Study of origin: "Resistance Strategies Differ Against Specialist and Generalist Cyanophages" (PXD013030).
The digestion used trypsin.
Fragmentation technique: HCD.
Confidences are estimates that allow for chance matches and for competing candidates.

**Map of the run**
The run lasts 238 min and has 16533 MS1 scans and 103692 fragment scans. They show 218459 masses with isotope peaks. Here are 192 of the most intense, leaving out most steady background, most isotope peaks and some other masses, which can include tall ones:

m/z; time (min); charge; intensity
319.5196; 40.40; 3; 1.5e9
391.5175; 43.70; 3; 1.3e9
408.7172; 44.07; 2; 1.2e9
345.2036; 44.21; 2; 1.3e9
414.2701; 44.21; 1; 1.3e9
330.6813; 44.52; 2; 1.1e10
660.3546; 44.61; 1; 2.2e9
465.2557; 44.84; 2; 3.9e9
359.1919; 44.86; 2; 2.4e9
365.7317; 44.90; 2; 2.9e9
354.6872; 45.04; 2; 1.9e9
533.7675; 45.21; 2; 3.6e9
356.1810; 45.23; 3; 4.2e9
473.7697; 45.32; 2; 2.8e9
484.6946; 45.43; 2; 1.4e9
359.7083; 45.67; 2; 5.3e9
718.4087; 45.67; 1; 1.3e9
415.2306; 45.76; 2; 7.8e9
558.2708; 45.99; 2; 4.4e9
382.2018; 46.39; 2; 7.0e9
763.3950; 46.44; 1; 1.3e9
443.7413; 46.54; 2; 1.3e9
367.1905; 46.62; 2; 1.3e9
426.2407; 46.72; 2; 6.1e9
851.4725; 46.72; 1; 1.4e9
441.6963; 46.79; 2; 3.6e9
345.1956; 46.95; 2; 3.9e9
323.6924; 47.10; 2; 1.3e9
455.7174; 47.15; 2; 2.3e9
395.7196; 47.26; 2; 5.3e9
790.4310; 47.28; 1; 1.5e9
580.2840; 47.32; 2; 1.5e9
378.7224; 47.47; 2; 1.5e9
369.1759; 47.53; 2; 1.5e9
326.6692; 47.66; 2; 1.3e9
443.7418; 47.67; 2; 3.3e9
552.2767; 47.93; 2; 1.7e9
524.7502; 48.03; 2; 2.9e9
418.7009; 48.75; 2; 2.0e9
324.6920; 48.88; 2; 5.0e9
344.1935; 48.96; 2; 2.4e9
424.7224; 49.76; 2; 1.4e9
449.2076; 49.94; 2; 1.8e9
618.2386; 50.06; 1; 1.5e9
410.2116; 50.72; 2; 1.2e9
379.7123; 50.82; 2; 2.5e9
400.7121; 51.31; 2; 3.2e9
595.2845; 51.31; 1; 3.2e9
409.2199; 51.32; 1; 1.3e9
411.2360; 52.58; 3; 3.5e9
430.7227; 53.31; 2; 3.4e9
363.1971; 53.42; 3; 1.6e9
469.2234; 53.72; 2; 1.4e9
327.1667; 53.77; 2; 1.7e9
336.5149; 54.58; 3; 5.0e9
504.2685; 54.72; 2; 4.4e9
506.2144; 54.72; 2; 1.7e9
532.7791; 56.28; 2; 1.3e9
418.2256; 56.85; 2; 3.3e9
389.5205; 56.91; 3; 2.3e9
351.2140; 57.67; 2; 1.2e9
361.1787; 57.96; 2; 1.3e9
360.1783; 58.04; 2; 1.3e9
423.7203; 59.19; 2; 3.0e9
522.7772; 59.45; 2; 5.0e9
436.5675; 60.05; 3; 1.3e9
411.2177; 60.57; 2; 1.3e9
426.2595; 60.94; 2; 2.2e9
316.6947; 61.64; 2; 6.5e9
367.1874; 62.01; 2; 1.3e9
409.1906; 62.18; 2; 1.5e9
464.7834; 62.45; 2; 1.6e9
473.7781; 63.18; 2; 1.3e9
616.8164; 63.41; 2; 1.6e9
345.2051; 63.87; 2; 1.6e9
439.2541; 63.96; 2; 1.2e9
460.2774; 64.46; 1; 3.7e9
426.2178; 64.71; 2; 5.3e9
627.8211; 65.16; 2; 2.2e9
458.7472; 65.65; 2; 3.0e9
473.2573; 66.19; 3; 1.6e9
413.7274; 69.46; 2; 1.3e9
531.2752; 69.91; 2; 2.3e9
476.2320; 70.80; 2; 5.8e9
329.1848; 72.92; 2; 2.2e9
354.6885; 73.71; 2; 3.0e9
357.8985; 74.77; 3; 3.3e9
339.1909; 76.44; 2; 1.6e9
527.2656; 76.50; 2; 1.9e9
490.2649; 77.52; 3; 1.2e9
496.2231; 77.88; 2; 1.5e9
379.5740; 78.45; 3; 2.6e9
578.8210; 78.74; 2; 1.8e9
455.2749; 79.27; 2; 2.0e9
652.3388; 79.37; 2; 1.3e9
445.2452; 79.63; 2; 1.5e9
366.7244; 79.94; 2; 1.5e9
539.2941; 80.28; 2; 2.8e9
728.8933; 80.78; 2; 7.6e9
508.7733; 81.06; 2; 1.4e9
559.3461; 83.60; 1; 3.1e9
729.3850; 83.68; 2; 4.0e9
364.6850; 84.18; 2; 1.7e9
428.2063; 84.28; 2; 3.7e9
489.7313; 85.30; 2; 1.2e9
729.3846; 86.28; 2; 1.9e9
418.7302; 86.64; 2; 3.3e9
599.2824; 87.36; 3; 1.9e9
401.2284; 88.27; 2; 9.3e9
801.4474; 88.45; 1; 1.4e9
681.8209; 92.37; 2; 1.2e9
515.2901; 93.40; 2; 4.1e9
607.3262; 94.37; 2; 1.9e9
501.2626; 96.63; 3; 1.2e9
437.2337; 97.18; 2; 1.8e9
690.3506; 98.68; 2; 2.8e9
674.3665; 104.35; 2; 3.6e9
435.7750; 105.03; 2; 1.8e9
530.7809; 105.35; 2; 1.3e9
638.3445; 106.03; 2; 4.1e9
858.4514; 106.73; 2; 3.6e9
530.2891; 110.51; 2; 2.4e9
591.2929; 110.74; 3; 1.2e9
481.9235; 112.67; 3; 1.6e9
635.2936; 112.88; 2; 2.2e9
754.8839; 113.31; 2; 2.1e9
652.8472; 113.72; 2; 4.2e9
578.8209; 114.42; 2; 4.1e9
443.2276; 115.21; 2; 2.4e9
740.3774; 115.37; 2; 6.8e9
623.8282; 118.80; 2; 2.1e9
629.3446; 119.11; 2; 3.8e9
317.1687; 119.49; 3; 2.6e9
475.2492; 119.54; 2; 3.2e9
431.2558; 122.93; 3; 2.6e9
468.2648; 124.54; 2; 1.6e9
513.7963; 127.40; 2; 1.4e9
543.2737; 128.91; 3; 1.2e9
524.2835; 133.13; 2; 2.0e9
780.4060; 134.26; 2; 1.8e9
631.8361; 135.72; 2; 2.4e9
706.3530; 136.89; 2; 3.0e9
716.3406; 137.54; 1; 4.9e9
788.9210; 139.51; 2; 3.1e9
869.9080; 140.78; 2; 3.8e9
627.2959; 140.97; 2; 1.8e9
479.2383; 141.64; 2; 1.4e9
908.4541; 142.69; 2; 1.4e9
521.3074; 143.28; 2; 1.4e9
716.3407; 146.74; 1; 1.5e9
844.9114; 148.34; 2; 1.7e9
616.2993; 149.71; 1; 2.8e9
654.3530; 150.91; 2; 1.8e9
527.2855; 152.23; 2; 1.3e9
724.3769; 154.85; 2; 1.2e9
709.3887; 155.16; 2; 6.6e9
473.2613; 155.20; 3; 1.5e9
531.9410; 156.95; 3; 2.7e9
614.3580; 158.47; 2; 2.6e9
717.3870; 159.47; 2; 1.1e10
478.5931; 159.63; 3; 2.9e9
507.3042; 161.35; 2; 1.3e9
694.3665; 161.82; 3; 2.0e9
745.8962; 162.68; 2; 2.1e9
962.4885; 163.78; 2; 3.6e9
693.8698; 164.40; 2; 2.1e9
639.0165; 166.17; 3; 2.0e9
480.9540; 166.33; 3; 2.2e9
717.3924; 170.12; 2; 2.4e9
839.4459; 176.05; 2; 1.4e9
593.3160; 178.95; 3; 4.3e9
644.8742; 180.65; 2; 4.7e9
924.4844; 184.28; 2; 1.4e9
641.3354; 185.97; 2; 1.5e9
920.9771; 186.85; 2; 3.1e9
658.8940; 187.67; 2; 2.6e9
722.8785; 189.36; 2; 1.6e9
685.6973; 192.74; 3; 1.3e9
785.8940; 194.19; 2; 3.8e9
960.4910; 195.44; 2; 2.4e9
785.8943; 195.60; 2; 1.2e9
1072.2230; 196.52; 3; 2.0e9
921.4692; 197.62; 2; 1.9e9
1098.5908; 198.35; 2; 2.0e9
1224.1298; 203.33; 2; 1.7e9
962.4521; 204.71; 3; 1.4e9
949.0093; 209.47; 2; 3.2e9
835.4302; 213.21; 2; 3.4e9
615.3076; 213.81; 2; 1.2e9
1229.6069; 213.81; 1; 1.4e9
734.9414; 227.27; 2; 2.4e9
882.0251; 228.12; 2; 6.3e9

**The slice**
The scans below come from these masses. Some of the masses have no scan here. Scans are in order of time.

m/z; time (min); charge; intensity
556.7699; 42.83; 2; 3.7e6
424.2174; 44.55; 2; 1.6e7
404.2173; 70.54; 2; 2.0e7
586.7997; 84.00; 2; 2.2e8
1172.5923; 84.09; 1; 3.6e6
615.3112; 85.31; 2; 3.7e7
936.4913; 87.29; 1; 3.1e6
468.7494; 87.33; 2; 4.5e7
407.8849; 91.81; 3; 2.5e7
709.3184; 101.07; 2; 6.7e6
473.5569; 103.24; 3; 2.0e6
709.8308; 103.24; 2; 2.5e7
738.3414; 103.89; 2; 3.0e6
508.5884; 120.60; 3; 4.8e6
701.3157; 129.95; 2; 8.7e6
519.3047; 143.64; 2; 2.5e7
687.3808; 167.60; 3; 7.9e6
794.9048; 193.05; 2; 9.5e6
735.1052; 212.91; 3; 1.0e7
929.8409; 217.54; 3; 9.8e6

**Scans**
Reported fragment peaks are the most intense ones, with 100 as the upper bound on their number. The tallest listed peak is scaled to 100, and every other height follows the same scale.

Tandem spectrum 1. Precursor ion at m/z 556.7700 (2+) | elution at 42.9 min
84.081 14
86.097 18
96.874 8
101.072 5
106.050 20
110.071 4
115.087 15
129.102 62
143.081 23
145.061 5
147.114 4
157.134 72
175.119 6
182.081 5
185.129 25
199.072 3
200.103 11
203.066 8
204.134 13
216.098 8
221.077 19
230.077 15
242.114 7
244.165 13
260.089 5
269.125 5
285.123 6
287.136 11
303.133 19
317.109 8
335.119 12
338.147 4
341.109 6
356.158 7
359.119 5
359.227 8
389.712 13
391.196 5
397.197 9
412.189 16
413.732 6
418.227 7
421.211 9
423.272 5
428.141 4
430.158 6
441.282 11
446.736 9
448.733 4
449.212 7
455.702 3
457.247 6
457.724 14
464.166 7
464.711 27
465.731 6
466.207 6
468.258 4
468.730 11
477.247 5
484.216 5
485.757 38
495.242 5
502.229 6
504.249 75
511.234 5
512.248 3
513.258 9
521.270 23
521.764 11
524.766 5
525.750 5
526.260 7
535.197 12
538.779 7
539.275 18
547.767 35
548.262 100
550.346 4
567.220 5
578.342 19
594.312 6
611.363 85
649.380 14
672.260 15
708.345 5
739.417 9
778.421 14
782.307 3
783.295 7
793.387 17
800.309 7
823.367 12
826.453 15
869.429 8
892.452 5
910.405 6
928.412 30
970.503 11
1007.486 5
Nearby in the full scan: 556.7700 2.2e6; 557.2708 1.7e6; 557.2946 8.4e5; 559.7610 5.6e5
Plausible peptides:
1. ALKQHAEGGDS, 99%
Fragment annotation: 84.081: immonium K-NH3; 86.097: immonium L/I; 101.072: immonium Q; 106.050: y1; 110.071: immonium H; 157.134: a2; 185.129: b2; 203.066: y2-H2O; 221.077: y2; 230.077: internal GGD; 260.089: y3-H2O; 317.109: y4-H2O; 335.119: y4; 338.147: internal HAE; 359.119: internal EGGD; 389.712: b7 2+; 418.227: b8 2+; 423.272: b4-H2O; 441.282: b4; 446.736: b9 2+; 455.702: y9-H2O 2+; 464.166: y5; 464.711: y9 2+; 466.207: internal QHAE; 495.242: b10-H2O 2+; 504.249: b10 2+; 512.248: y10-H2O 2+; 535.197: y6; 547.767: precursor-H2O 2+; 548.262: precursor-NH3 2+; 550.346: a5; 578.342: b5; 649.380: b6; 672.260: y7; 778.421: b7; 782.307: y8-H2O; 783.295: y8-NH3; 800.309: y8; 910.405: y9-H2O; 928.412: y9; 1007.486: b10

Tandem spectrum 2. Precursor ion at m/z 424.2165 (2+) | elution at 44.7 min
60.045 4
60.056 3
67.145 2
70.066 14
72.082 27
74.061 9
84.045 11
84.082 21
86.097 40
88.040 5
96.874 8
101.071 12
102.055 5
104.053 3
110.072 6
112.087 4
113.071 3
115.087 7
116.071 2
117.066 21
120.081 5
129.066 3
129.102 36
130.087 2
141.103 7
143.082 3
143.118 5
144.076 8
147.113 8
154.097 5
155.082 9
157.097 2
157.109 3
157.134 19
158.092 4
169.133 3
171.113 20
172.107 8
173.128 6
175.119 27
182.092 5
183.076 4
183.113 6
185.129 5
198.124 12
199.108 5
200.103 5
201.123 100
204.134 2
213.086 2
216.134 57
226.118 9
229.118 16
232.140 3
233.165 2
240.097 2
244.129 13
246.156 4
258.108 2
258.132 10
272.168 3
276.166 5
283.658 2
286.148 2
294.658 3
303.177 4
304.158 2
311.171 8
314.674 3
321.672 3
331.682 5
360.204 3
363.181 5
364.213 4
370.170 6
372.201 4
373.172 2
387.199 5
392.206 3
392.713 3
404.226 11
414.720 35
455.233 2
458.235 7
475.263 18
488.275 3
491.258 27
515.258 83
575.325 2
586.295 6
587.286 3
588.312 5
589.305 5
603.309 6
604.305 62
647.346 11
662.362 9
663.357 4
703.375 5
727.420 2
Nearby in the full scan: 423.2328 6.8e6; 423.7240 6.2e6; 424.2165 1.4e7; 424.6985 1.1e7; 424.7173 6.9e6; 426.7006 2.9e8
Plausible peptides:
1. [Carbamidomethyl]-SVEATQR, 80%
Fragment annotation: 60.045: immonium S; 72.082: immonium V; 74.061: immonium T; 84.045: immonium E-H2O; 101.071: immonium Q; 102.055: immonium E; 112.087: immonium R-NH3; 117.066: a1; 157.109: y1-H2O; 158.092: y1-NH3; 175.119: y1; 216.134: a2; 226.118: b2-H2O; 244.129: b2; 286.148: y2-NH3; 303.177: y2; 373.172: b3; 387.199: y3-NH3; 404.226: y3; 458.235: y4-NH3; 475.263: y4; 586.295: y5-H2O; 604.305: y5; 703.375: y6

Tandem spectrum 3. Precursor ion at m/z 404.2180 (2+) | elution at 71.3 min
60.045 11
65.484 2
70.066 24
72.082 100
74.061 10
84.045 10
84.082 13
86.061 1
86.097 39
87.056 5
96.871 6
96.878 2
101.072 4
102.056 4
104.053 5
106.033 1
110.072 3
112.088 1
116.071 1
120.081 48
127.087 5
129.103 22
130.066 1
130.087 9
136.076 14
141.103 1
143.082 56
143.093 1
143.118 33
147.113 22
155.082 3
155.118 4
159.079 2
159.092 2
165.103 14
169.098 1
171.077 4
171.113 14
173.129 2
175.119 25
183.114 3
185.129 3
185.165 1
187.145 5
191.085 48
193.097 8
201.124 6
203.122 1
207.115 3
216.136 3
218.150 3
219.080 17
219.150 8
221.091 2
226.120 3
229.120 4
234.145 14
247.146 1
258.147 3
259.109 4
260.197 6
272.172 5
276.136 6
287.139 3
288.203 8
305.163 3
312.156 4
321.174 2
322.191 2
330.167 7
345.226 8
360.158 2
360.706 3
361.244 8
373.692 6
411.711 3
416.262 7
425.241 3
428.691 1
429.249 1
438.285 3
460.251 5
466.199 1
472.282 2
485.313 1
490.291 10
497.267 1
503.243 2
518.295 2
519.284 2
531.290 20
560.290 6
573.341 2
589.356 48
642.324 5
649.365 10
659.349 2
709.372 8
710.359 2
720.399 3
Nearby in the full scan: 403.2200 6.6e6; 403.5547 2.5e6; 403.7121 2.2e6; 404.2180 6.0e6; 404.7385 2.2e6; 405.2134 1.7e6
Plausible peptides:
1. SMVETIK, 99%
Fragment annotation: 60.045: a1; 72.082: immonium V; 74.061: immonium T; 84.045: immonium E-H2O; 84.082: immonium K-NH3; 86.097: immonium L/I; 102.056: immonium E; 104.053: immonium M; 129.103: y1-H2O; 130.087: y1-NH3; 147.113: y1; 191.085: a2; 219.080: b2; 260.197: y2; 312.156: internal VET-H2O; 330.167: internal VET; 360.158: internal MVE; 360.706: y6 2+; 361.244: y3; 472.282: y4-H2O; 490.291: y4; 589.356: y5; 720.399: y6
Another precursor seems to contribute: FQADGIR, 2+, precursor 403.71. Ions: 175.119: y1; 276.136: b2; 288.203: y2; 345.226: y3; 460.251: y4; 531.290: y5; 659.349: y6

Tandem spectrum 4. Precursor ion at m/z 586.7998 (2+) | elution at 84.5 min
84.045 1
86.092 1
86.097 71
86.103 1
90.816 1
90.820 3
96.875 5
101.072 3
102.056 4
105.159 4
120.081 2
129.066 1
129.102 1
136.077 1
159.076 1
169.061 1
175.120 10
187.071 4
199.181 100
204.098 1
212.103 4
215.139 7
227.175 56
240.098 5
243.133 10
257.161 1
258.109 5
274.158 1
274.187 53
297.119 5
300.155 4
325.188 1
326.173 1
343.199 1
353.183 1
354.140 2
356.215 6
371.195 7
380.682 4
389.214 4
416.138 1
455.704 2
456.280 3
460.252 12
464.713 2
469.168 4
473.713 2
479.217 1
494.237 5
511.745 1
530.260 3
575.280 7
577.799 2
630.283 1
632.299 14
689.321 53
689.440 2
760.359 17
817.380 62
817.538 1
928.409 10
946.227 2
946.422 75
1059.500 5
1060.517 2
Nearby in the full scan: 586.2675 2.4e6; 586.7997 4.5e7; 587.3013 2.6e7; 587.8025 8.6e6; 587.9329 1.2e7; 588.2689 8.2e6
Plausible peptides:
1. LLEGAGGDADVR, 99%
Fragment annotation: 84.045: immonium E-H2O; 86.097: immonium L/I; 101.072: internal GA-CO; 102.056: immonium E; 129.066: internal GA; 159.076: internal EG-CO; 169.061: internal EG-H2O; 175.120: y1; 187.071: internal EG; 199.181: a2; 215.139: internal LE-CO; 227.175: b2; 240.098: internal EGA-H2O; 243.133: internal LE; 257.161: y2-NH3; 258.109: internal EGA; 274.187: y2; 300.155: internal LEG; 356.215: b3; 371.195: internal LEGA; 380.682: y8 2+; 389.214: y3; 460.252: y4; 464.713: y10-H2O 2+; 473.713: y10 2+; 530.260: y11 2+; 575.280: y5; 577.799: precursor-H2O 2+; 632.299: y6; 689.321: y7; 760.359: y8; 817.380: y9; 928.409: y10-H2O; 946.422: y10; 1059.500: y11

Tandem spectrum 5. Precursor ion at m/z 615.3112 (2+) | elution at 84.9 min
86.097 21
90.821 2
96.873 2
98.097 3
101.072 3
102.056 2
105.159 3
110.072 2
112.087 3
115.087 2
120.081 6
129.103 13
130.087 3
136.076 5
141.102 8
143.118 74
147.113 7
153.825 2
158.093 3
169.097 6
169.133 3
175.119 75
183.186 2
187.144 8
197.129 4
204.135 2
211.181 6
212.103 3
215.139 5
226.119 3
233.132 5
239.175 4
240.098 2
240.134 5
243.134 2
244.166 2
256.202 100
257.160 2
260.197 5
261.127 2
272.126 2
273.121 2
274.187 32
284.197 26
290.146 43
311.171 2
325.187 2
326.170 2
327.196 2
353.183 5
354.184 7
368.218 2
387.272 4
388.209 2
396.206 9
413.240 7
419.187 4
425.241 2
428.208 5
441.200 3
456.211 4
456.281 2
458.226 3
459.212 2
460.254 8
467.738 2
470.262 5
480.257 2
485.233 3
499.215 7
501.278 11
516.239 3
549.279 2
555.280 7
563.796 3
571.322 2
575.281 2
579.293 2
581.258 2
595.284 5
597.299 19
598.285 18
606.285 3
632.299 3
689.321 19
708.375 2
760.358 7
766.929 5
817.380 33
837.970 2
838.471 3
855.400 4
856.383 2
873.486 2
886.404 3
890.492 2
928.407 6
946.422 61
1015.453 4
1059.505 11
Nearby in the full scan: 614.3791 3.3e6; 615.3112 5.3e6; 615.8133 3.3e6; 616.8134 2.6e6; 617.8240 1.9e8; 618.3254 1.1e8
Relative to scan 4, the neutral mass is about 57.02 Da heavier. The peaks in common include scan 4's y4, y5, y6, y7, y8, y9, y10 and y11. Shifted by that mass: that scan's b2 to 284.197, b3 to 413.240.
Plausible peptides:
1. [Carbamidomethyl]-LLEGAGGDADVR, 85%
Fragment annotation: 86.097: immonium L/I; 102.056: immonium E; 112.087: immonium R-NH3; 143.118: a1; 158.093: y1-NH3; 175.119: y1; 215.139: internal LE-CO; 243.134: internal LE; 256.202: a2; 257.160: y2-NH3; 274.187: y2; 284.197: b2; 413.240: b3; 460.254: y4; 470.262: b4; 575.281: y5; 632.299: y6; 689.321: y7; 760.358: y8; 817.380: y9; 928.407: y10-H2O; 946.422: y10; 1059.505: y11

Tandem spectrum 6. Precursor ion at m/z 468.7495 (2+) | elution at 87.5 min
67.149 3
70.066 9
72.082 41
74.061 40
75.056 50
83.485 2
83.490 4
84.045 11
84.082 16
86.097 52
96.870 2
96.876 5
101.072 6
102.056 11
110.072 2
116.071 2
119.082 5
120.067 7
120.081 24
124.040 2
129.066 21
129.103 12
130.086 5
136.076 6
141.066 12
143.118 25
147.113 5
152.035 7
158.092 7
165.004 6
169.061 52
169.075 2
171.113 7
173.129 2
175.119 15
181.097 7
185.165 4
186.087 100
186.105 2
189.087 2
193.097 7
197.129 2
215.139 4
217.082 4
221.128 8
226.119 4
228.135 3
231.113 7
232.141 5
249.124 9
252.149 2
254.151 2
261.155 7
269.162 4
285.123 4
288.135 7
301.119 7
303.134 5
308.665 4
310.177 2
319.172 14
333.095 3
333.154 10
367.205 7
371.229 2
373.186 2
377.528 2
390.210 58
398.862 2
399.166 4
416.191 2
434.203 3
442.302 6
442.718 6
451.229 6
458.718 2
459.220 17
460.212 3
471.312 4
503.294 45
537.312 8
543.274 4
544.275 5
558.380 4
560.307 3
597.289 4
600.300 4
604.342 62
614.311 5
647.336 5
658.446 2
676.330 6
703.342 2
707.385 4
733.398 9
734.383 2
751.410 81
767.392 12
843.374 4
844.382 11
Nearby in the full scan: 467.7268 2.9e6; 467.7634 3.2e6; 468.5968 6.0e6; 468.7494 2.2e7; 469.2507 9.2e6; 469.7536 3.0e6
Plausible peptides:
1. GQFTLASGR, 99%
Fragment annotation: 74.061: immonium T; 84.045: immonium Q-NH3; 86.097: immonium L/I; 101.072: immonium Q; 120.081: immonium F; 158.092: a2; 169.061: b2-NH3; 175.119: y1; 186.087: b2; 197.129: internal TL-H2O; 215.139: internal TL; 221.128: internal FT-CO; 231.113: internal FT-H2O; 232.141: y2; 249.124: internal FT; 252.149: y5 2+; 319.172: y3; 333.154: b3; 367.205: y7-H2O 2+; 373.186: y4-NH3; 390.210: y4; 416.191: b4-H2O; 434.203: b4; 503.294: y5; 604.342: y6; 733.398: y7-H2O; 734.383: y7-NH3; 751.410: y7

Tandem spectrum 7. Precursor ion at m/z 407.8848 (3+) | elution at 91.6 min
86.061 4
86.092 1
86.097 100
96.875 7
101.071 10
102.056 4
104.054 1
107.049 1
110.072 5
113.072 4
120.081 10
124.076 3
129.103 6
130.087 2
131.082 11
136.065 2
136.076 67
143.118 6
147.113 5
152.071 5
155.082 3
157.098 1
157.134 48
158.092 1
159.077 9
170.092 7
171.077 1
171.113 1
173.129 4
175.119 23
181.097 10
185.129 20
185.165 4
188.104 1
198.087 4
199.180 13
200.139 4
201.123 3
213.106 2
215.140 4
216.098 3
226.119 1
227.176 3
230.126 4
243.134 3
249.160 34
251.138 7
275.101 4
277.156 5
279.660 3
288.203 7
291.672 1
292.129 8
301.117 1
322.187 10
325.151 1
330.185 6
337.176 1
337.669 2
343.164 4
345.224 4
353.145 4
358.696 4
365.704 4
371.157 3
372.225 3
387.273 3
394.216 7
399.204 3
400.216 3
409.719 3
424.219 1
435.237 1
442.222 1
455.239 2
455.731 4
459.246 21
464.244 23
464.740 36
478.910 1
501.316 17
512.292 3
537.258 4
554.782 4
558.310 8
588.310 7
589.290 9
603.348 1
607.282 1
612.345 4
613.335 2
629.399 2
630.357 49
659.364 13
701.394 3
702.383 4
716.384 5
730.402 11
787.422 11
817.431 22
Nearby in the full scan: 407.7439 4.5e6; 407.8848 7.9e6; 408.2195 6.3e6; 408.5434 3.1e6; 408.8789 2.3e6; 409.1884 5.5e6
Plausible peptides:
1. LYQSATVHFR, 99%
Fragment annotation: 86.097: immonium L/I; 101.071: immonium Q; 110.072: immonium H; 120.081: immonium F; 131.082: internal SA-CO; 136.076: immonium Y; 158.092: y1-NH3; 159.077: internal SA; 173.129: internal TV-CO; 175.119: y1; 188.104: internal QS-CO; 198.087: internal QS-H2O; 201.123: internal TV; 216.098: internal QS; 230.126: y3 2+; 249.160: a2; 277.156: b2; 279.660: y4 2+; 292.129: internal YQ; 322.187: y2; 330.185: y5 2+; 365.704: y6 2+; 400.216: y7-H2O 2+; 442.222: y3-NH3; 459.246: y3; 464.244: y8-H2O 2+; 464.740: y8-NH3 2+; 554.782: y9 2+; 558.310: y4; 659.364: y5; 730.402: y6; 817.431: y7

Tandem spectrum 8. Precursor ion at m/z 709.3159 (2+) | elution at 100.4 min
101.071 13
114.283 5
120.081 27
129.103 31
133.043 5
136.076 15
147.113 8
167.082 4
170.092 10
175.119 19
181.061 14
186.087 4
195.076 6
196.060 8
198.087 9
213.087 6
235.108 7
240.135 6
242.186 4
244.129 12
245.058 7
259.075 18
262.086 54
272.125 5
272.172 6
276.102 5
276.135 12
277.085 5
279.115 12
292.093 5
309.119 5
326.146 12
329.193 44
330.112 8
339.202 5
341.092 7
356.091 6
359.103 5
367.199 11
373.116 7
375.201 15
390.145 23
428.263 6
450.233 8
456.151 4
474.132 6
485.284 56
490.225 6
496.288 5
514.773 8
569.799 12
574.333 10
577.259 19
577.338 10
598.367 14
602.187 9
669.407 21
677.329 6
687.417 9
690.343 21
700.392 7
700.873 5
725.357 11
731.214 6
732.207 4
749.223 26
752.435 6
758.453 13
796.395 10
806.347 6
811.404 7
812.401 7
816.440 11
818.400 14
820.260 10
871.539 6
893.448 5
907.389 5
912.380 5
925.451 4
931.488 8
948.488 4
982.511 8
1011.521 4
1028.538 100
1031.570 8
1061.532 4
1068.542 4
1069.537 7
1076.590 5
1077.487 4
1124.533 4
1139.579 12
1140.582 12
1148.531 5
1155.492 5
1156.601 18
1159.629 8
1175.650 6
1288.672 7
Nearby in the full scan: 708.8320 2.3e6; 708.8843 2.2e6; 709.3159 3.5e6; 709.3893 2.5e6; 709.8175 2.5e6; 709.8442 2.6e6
Plausible peptides:
1. [Gln->pyro-Glu]-QSC[Carbamidomethyl]DQM[Oxidation]AIGVGPR, 99%
Fragment annotation: 101.071: immonium Q; 133.043: immonium C(cam); 175.119: y1; 181.061: b2-H2O; 272.172: y2; 329.193: y3; 341.092: b3-H2O; 359.103: b3; 428.263: y4; 474.132: b4; 485.284: y5; 598.367: y6; 602.187: b5; 669.407: y7; 731.214: b6-H2O; 749.223: b6; 816.440: y8; 820.260: b7
Another precursor seems to contribute: NM[Oxidation]QPLQLSDAER, 2+, precursor 709.34. Ions: 262.086: b2; 375.201: y3; 390.145: b3; 490.225: y4; 577.259: y5; 690.343: y6; 818.400: y7; 931.488: y8; 1028.538: y9; 1156.601: y10

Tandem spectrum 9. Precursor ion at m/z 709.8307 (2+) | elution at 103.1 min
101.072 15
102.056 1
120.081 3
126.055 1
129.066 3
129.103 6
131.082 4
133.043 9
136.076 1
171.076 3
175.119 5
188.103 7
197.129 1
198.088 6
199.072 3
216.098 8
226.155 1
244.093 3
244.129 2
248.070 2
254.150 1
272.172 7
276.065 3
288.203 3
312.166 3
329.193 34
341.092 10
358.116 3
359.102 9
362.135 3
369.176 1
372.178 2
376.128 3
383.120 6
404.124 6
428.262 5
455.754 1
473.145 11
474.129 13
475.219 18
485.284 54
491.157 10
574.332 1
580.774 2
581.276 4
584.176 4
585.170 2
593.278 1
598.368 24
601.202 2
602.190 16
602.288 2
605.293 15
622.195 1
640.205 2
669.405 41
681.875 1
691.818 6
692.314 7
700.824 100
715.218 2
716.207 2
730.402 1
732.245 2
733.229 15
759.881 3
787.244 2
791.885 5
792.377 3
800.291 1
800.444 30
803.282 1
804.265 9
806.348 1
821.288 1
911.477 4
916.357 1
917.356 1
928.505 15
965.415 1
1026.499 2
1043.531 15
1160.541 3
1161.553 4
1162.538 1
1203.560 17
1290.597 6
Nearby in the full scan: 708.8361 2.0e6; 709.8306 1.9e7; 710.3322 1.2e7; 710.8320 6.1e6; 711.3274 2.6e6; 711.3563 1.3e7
Compared with scan 8, this peptide measures about 1.03 Da heavier. The peaks in common include that scan's y1, y2, y3, y4, y5, y6 and y7. Moved by the same mass: scan 8's b7 to 821.288.
Plausible peptides:
1. QSC[Carbamidomethyl]DQMAIGVGPR, 99%
Fragment annotation: 101.072: a1; 133.043: immonium C(cam); 175.119: y1; 188.103: a2; 198.088: b2-H2O; 199.072: b2-NH3; 216.098: b2; 244.093: internal DQ; 248.070: internal SC[Carbamidomethyl]; 254.150: internal VGP; 272.172: y2; 276.065: internal C[Carbamidomethyl]D; 312.166: y3-NH3; 329.193: y3; 358.116: b3-H2O; 359.102: b3-NH3; 376.128: b3; 404.124: internal C[Carbamidomethyl]DQ; 428.262: y4; 473.145: b4-H2O; 474.129: b4-NH3; 485.284: y5; 491.157: b4; 593.278: y11-H2O 2+; 598.368: y6; 601.202: b5-H2O; 602.190: b5-NH3; 602.288: y11 2+; 669.405: y7; 700.824: precursor-H2O 2+; 732.245: b6-H2O; 733.229: b6-NH3; 800.444: y8; 803.282: b7-H2O; 804.265: b7-NH3; 821.288: b7; 911.477: y9-NH3; 916.357: b8-H2O; 917.356: b8-NH3; 928.505: y9; 1026.499: y10-NH3; 1043.531: y10; 1203.560: y11; 1290.597: y12

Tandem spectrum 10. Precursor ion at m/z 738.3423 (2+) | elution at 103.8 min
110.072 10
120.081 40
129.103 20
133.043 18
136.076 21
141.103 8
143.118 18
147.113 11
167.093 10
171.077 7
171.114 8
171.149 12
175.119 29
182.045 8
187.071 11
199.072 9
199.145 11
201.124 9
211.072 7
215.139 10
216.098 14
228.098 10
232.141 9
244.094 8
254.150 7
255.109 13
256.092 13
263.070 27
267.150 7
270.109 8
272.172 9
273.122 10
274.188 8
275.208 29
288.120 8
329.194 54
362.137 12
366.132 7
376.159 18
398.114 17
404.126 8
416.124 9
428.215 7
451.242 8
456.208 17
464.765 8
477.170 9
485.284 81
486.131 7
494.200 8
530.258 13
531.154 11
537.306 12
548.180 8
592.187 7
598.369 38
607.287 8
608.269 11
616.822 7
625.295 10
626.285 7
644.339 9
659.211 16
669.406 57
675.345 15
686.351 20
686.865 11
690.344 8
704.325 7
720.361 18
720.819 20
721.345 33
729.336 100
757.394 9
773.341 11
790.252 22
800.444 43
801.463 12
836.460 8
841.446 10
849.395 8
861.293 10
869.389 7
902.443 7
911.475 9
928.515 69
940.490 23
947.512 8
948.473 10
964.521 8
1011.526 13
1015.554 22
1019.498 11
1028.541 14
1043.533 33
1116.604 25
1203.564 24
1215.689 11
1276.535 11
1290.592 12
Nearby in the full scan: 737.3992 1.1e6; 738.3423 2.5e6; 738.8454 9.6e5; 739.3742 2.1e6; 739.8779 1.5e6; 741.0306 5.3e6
Compared with scan 9, this peptide measures about 57.02 Da heavier. Shared peaks include scan 9's y3, y5, y6, y7, y8, y10, y11 and y12. Shifted by that mass: scan 9's b2 to 273.122, b4 to 548.180.
Plausible peptides:
1. [Carbamidomethyl]-QSC[Carbamidomethyl]DQMAIGVGPR, 55%
Fragment annotation: 133.043: immonium C(cam); 143.118: internal IG-CO; 171.114: internal IG; 175.119: y1; 216.098: internal DQ-CO; 244.094: internal DQ; 254.150: internal VGP; 255.109: b2-H2O; 256.092: b2-NH3; 272.172: y2; 273.122: b2; 329.194: y3; 404.126: internal C[Carbamidomethyl]DQ; 416.124: b3-NH3; 485.284: y5; 531.154: b4-NH3; 548.180: b4; 598.369: y6; 659.211: b5-NH3; 669.406: y7; 729.336: precursor-H2O 2+; 790.252: b6-NH3; 800.444: y8; 861.293: b7-NH3; 911.475: y9-NH3; 1043.533: y10; 1203.564: y11; 1290.592: y12

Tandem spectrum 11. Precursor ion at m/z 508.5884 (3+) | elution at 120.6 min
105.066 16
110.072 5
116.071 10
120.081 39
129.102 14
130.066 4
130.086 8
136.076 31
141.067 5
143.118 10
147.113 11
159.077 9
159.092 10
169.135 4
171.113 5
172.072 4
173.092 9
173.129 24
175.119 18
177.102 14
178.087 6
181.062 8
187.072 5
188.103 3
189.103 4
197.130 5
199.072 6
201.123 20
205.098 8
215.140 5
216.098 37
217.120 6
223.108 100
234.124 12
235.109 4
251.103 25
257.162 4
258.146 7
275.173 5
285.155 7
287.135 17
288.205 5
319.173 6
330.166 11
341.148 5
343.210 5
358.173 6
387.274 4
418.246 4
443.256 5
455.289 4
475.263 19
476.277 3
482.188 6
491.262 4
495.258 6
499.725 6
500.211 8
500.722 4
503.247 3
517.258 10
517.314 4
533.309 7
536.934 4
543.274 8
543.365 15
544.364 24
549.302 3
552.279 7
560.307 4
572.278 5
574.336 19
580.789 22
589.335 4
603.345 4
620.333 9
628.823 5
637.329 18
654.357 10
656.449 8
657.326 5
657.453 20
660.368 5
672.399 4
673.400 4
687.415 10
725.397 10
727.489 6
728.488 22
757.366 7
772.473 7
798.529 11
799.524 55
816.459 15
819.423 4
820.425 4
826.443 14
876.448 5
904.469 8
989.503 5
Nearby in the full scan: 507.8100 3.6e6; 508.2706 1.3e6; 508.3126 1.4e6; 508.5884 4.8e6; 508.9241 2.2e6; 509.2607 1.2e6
Plausible peptides:
1. SYLGNYTAHLEQK, 99%
Fragment annotation: 110.072: immonium H; 129.102: y1-H2O; 130.086: y1-NH3; 136.076: immonium Y; 147.113: y1; 223.108: a2; 251.103: b2; 257.162: y2-H2O; 258.146: y2-NH3; 275.173: y2; 285.155: internal LGN; 319.173: y5-NH3 2+; 495.258: y8 2+; 543.274: y9-H2O 2+; 552.279: y9 2+; 572.278: y10-NH3 2+; 580.789: y10 2+; 628.823: y11-NH3 2+; 637.329: y11 2+; 654.357: y5; 725.397: y6; 826.443: y7; 989.503: y8
Another precursor seems to contribute: SQAALGVVLR, 2+, precursor 507.31. Ions: 175.119: y1; 216.098: b2; 287.135: b3; 288.205: y2; 358.173: b4; 387.274: y3; 543.365: y5; 656.449: y6

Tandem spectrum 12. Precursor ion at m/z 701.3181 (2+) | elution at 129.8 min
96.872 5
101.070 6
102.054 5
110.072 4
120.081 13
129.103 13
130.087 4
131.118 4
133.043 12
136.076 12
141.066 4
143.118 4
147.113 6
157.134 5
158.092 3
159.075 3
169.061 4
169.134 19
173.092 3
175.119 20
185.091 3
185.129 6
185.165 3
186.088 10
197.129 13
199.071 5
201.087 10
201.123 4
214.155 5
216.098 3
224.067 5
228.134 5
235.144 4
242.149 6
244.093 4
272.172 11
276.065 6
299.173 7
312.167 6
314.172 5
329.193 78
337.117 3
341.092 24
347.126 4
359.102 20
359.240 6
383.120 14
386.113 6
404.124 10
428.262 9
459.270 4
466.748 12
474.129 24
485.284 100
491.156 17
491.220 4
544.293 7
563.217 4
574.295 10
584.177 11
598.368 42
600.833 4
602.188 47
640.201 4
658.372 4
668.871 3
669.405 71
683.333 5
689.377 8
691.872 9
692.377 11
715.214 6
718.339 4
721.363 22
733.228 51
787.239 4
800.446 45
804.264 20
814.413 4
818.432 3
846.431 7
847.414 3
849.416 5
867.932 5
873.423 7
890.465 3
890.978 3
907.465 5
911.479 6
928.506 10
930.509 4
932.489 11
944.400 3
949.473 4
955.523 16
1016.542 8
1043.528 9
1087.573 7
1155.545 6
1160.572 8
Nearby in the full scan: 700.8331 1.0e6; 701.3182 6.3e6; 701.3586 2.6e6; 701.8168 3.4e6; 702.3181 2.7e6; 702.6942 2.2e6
Relative to scan 8, this peptide measures about 16.00 Da lighter. The peaks in common include that scan's b5, y1, y2, y3, y4, y5, y6 and y7. Moved by the same mass: scan 8's b6 to 733.228, b7 to 804.264, y8 to 800.446.
Plausible peptides:
1. [Gln->pyro-Glu]-QSC[Carbamidomethyl]DQMAIGVGPR, 99%
Fragment annotation: 101.070: immonium Q; 133.043: immonium C(cam); 157.134: internal AI-CO; 158.092: y1-NH3; 175.119: y1; 185.129: internal AI; 199.071: b2; 216.098: internal DQ-CO; 242.149: internal AIG; 244.093: internal DQ; 272.172: y2; 276.065: internal C[Carbamidomethyl]D; 312.167: y3-NH3; 329.193: y3; 341.092: b3-H2O; 359.102: b3; 404.124: internal C[Carbamidomethyl]DQ; 428.262: y4; 474.129: b4; 485.284: y5; 491.156: internal SC[Carbamidomethyl]DQ; 584.177: b5-H2O; 598.368: y6; 602.188: b5; 669.405: y7; 715.214: b6-H2O; 733.228: b6; 787.239: b7-NH3; 800.446: y8; 804.264: b7; 911.479: y9-NH3; 928.506: y9; 1043.528: y10

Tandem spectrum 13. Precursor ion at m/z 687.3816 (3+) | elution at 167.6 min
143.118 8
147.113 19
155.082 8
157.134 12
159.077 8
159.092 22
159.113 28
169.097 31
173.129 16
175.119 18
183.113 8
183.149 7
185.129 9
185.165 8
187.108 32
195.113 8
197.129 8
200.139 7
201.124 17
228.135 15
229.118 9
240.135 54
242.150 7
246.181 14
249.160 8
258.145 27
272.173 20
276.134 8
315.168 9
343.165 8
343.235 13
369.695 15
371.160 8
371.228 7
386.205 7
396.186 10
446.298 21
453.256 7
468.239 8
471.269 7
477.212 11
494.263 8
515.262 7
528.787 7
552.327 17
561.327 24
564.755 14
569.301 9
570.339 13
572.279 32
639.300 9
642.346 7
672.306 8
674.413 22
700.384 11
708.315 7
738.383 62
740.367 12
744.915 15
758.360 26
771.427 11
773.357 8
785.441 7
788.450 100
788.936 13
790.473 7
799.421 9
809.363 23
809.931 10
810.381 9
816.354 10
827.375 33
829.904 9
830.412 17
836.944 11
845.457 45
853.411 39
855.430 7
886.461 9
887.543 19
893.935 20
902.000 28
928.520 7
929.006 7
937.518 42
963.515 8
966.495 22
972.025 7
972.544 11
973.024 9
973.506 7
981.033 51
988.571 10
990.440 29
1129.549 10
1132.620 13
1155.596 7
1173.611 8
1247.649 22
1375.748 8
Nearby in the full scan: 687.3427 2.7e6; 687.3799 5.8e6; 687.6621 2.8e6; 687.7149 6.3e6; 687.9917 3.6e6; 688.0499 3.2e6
Plausible peptides:
1. VSALNSLKDGSTVNLDSLVK, 99%
Fragment annotation: 147.113: y1; 157.134: internal AL-CO; 159.077: internal SA; 159.113: a2; 169.097: b2-H2O; 173.129: internal SL-CO; 183.113: internal SL-H2O; 185.129: internal AL; 187.108: b2; 200.139: internal LN-CO; 201.124: internal SL; 228.135: internal LN; 229.118: internal LD; 240.135: b3-H2O; 246.181: y2; 258.145: b3; 315.168: internal LNS; 343.165: internal NLD; 343.235: a4; 371.228: b4; 386.205: internal SALN; 446.298: y4; 561.327: y5; 674.413: y6; 744.915: y14 2+; 771.427: y7-NH3; 788.450: y7; 836.944: y16-NH3 2+; 845.457: y16 2+; 902.000: y17 2+; 928.520: b9; 929.006: y18-NH3 2+; 937.518: y18 2+; 972.025: y19-H2O 2+; 981.033: y19 2+; 988.571: y9; 1132.620: y11; 1155.596: b12-H2O; 1173.611: b12; 1247.649: y12; 1375.748: y13

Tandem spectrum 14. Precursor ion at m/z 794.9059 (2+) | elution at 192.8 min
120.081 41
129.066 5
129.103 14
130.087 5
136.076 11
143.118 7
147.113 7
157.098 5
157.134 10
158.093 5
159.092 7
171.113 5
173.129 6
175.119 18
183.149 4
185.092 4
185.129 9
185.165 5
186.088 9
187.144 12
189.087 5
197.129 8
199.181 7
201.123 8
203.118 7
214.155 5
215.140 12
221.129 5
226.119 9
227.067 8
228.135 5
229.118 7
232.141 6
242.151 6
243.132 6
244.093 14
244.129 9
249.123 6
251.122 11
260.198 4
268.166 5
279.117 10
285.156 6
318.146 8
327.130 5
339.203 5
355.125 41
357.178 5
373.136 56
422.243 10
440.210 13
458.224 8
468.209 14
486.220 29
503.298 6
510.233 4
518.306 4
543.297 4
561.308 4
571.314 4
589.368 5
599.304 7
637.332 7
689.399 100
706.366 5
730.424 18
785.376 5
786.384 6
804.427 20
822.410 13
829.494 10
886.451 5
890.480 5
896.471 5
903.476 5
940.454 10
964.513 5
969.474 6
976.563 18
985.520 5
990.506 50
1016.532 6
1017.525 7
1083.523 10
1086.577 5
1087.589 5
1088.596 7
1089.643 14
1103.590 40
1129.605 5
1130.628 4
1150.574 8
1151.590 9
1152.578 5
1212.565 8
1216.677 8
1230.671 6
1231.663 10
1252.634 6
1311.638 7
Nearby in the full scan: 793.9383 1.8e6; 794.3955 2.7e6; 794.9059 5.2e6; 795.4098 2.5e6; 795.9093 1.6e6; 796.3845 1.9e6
Plausible peptides:
1. EDQIIWDPGLGFAK, 99%
Fragment annotation: 120.081: immonium F; 129.103: y1-H2O; 130.087: y1-NH3; 143.118: internal GL-CO; 147.113: y1; 159.092: immonium W; 171.113: internal GL; 201.123: y2-NH3; 214.155: internal QI-CO; 227.067: b2-H2O; 228.135: internal GLG; 242.151: internal QI; 244.093: internal DQ; 268.166: internal PGL; 355.125: b3-H2O; 357.178: internal DQI; 373.136: b3; 422.243: y4; 458.224: a4; 468.209: b4-H2O; 486.220: b4; 543.297: y10-H2O 2+; 599.304: b5; 689.399: y7; 785.376: b6; 786.384: precursor-NH3 2+; 804.427: y8; 990.506: y9; 1103.590: y10; 1216.677: y11

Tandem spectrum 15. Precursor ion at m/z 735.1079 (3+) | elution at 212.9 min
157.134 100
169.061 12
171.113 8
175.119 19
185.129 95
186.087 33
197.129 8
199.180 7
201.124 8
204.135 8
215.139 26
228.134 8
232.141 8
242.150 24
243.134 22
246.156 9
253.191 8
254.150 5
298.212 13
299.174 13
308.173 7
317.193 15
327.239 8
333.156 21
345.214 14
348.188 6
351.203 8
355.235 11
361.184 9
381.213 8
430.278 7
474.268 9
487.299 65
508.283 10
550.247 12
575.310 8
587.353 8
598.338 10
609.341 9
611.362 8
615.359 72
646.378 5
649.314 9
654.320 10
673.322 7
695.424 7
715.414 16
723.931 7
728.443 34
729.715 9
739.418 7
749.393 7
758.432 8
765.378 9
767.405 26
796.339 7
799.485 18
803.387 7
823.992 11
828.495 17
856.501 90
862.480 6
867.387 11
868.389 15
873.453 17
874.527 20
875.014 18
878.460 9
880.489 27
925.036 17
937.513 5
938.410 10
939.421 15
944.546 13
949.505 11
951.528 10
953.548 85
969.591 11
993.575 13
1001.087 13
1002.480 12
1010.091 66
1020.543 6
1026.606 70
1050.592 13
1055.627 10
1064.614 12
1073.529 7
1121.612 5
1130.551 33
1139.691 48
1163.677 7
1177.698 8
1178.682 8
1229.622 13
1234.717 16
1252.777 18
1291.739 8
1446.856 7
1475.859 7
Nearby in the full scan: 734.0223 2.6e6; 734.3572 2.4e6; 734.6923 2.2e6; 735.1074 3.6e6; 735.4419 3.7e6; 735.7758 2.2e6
Plausible peptides:
1. ALLGTTSLGHIIGIGAIQGLAAR, 90%
Fragment annotation: 157.134: a2; 171.113: internal LG; 175.119: y1; 185.129: b2; 186.087: internal QG; 201.124: internal SL; 228.134: internal GIG; 242.150: internal IQ; 246.156: y2; 298.212: b3; 299.174: internal IQG; 308.173: internal LGH; 317.193: y3; 327.239: a4; 355.235: b4; 430.278: y4; 487.299: y5; 615.359: y6; 695.424: y14 2+; 715.414: y15-NH3 2+; 723.931: y15 2+; 728.443: y7; 799.485: y8; 823.992: y17 2+; 856.501: y9; 925.036: y19 2+; 944.546: y20-H2O 2+; 951.528: b10; 953.548: y20 2+; 969.591: y10; 1001.087: y21-H2O 2+; 1010.091: y21 2+; 1026.606: y11; 1064.614: b11; 1139.691: y12; 1177.698: b12; 1234.717: b13; 1252.777: y13; 1446.856: y15; 1475.859: b16

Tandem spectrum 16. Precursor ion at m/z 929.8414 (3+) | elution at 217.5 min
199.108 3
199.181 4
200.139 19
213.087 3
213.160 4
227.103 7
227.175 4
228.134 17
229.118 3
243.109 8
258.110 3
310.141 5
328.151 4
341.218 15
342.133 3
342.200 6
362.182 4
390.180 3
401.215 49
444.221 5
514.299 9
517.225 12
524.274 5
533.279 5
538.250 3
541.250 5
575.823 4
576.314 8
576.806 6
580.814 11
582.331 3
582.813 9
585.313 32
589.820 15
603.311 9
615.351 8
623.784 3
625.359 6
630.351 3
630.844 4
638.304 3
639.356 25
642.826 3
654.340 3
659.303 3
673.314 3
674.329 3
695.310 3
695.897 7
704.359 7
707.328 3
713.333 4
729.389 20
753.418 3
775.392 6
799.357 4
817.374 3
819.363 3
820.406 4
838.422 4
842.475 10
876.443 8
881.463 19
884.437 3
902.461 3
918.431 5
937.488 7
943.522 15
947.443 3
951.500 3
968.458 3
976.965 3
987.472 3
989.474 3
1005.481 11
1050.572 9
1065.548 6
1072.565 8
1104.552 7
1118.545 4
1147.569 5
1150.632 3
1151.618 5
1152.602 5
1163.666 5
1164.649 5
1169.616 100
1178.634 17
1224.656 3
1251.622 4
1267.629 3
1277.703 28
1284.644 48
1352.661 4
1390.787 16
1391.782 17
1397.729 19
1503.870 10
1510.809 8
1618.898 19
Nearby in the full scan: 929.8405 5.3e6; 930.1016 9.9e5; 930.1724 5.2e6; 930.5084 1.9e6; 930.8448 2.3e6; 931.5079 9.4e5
Plausible peptides:
1. NLIGAFHQPSLVLIDPETLNTLPER, 99%
Fragment annotation: 199.108: internal PE-CO; 199.181: internal LI-CO; 200.139: a2; 213.087: internal DP; 213.160: internal LV; 227.103: internal PE; 227.175: internal LI; 228.134: b2; 229.118: internal ID; 310.141: internal PET-H2O; 328.151: internal PET; 341.218: b3; 342.133: internal DPE; 401.215: y3; 514.299: y4; 524.274: b10-H2O 2+; 533.279: b10 2+; 580.814: b11-H2O 2+; 585.313: y10 2+; 589.820: b11 2+; 615.351: y5; 630.351: b12-H2O 2+; 630.844: b12-NH3 2+; 639.356: b12 2+; 642.826: y11 2+; 695.897: b13 2+; 729.389: y6; 842.475: y7; 881.463: b8; 943.522: y8; 1065.548: b10; 1072.565: y9; 1150.632: a11; 1151.618: y10-H2O; 1152.602: y10-NH3; 1169.616: y10; 1178.634: b11; 1267.629: y11-NH3; 1277.703: b12; 1284.644: y11; 1390.787: b13; 1391.782: b13 M+1; 1397.729: y12; 1503.870: b14; 1510.809: y13; 1618.898: b15

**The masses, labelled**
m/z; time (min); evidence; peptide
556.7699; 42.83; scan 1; ALKQHAEGGDS
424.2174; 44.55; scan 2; [Carbamidomethyl]-SVEATQR (uncertain)
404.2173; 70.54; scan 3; SMVETIK
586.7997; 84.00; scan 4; LLEGAGGDADVR
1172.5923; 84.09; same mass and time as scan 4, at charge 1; LLEGAGGDADVR
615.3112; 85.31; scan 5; [Carbamidomethyl]-LLEGAGGDADVR
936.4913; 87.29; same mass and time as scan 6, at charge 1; GQFTLASGR
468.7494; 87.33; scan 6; GQFTLASGR
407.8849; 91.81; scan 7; LYQSATVHFR
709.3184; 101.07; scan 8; [Gln->pyro-Glu]-QSC[Carbamidomethyl]DQM[Oxidation]AIGVGPR
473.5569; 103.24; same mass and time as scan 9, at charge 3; QSC[Carbamidomethyl]DQMAIGVGPR
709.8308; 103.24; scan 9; QSC[Carbamidomethyl]DQMAIGVGPR
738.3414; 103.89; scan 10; [Carbamidomethyl]-QSC[Carbamidomethyl]DQMAIGVGPR (uncertain)
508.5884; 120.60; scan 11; SYLGNYTAHLEQK
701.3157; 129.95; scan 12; [Gln->pyro-Glu]-QSC[Carbamidomethyl]DQMAIGVGPR
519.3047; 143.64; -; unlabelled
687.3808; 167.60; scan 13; VSALNSLKDGSTVNLDSLVK
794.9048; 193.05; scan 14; EDQIIWDPGLGFAK
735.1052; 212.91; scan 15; ALLGTTSLGHIIGIGAIQGLAAR
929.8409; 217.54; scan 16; NLIGAFHQPSLVLIDPETLNTLPER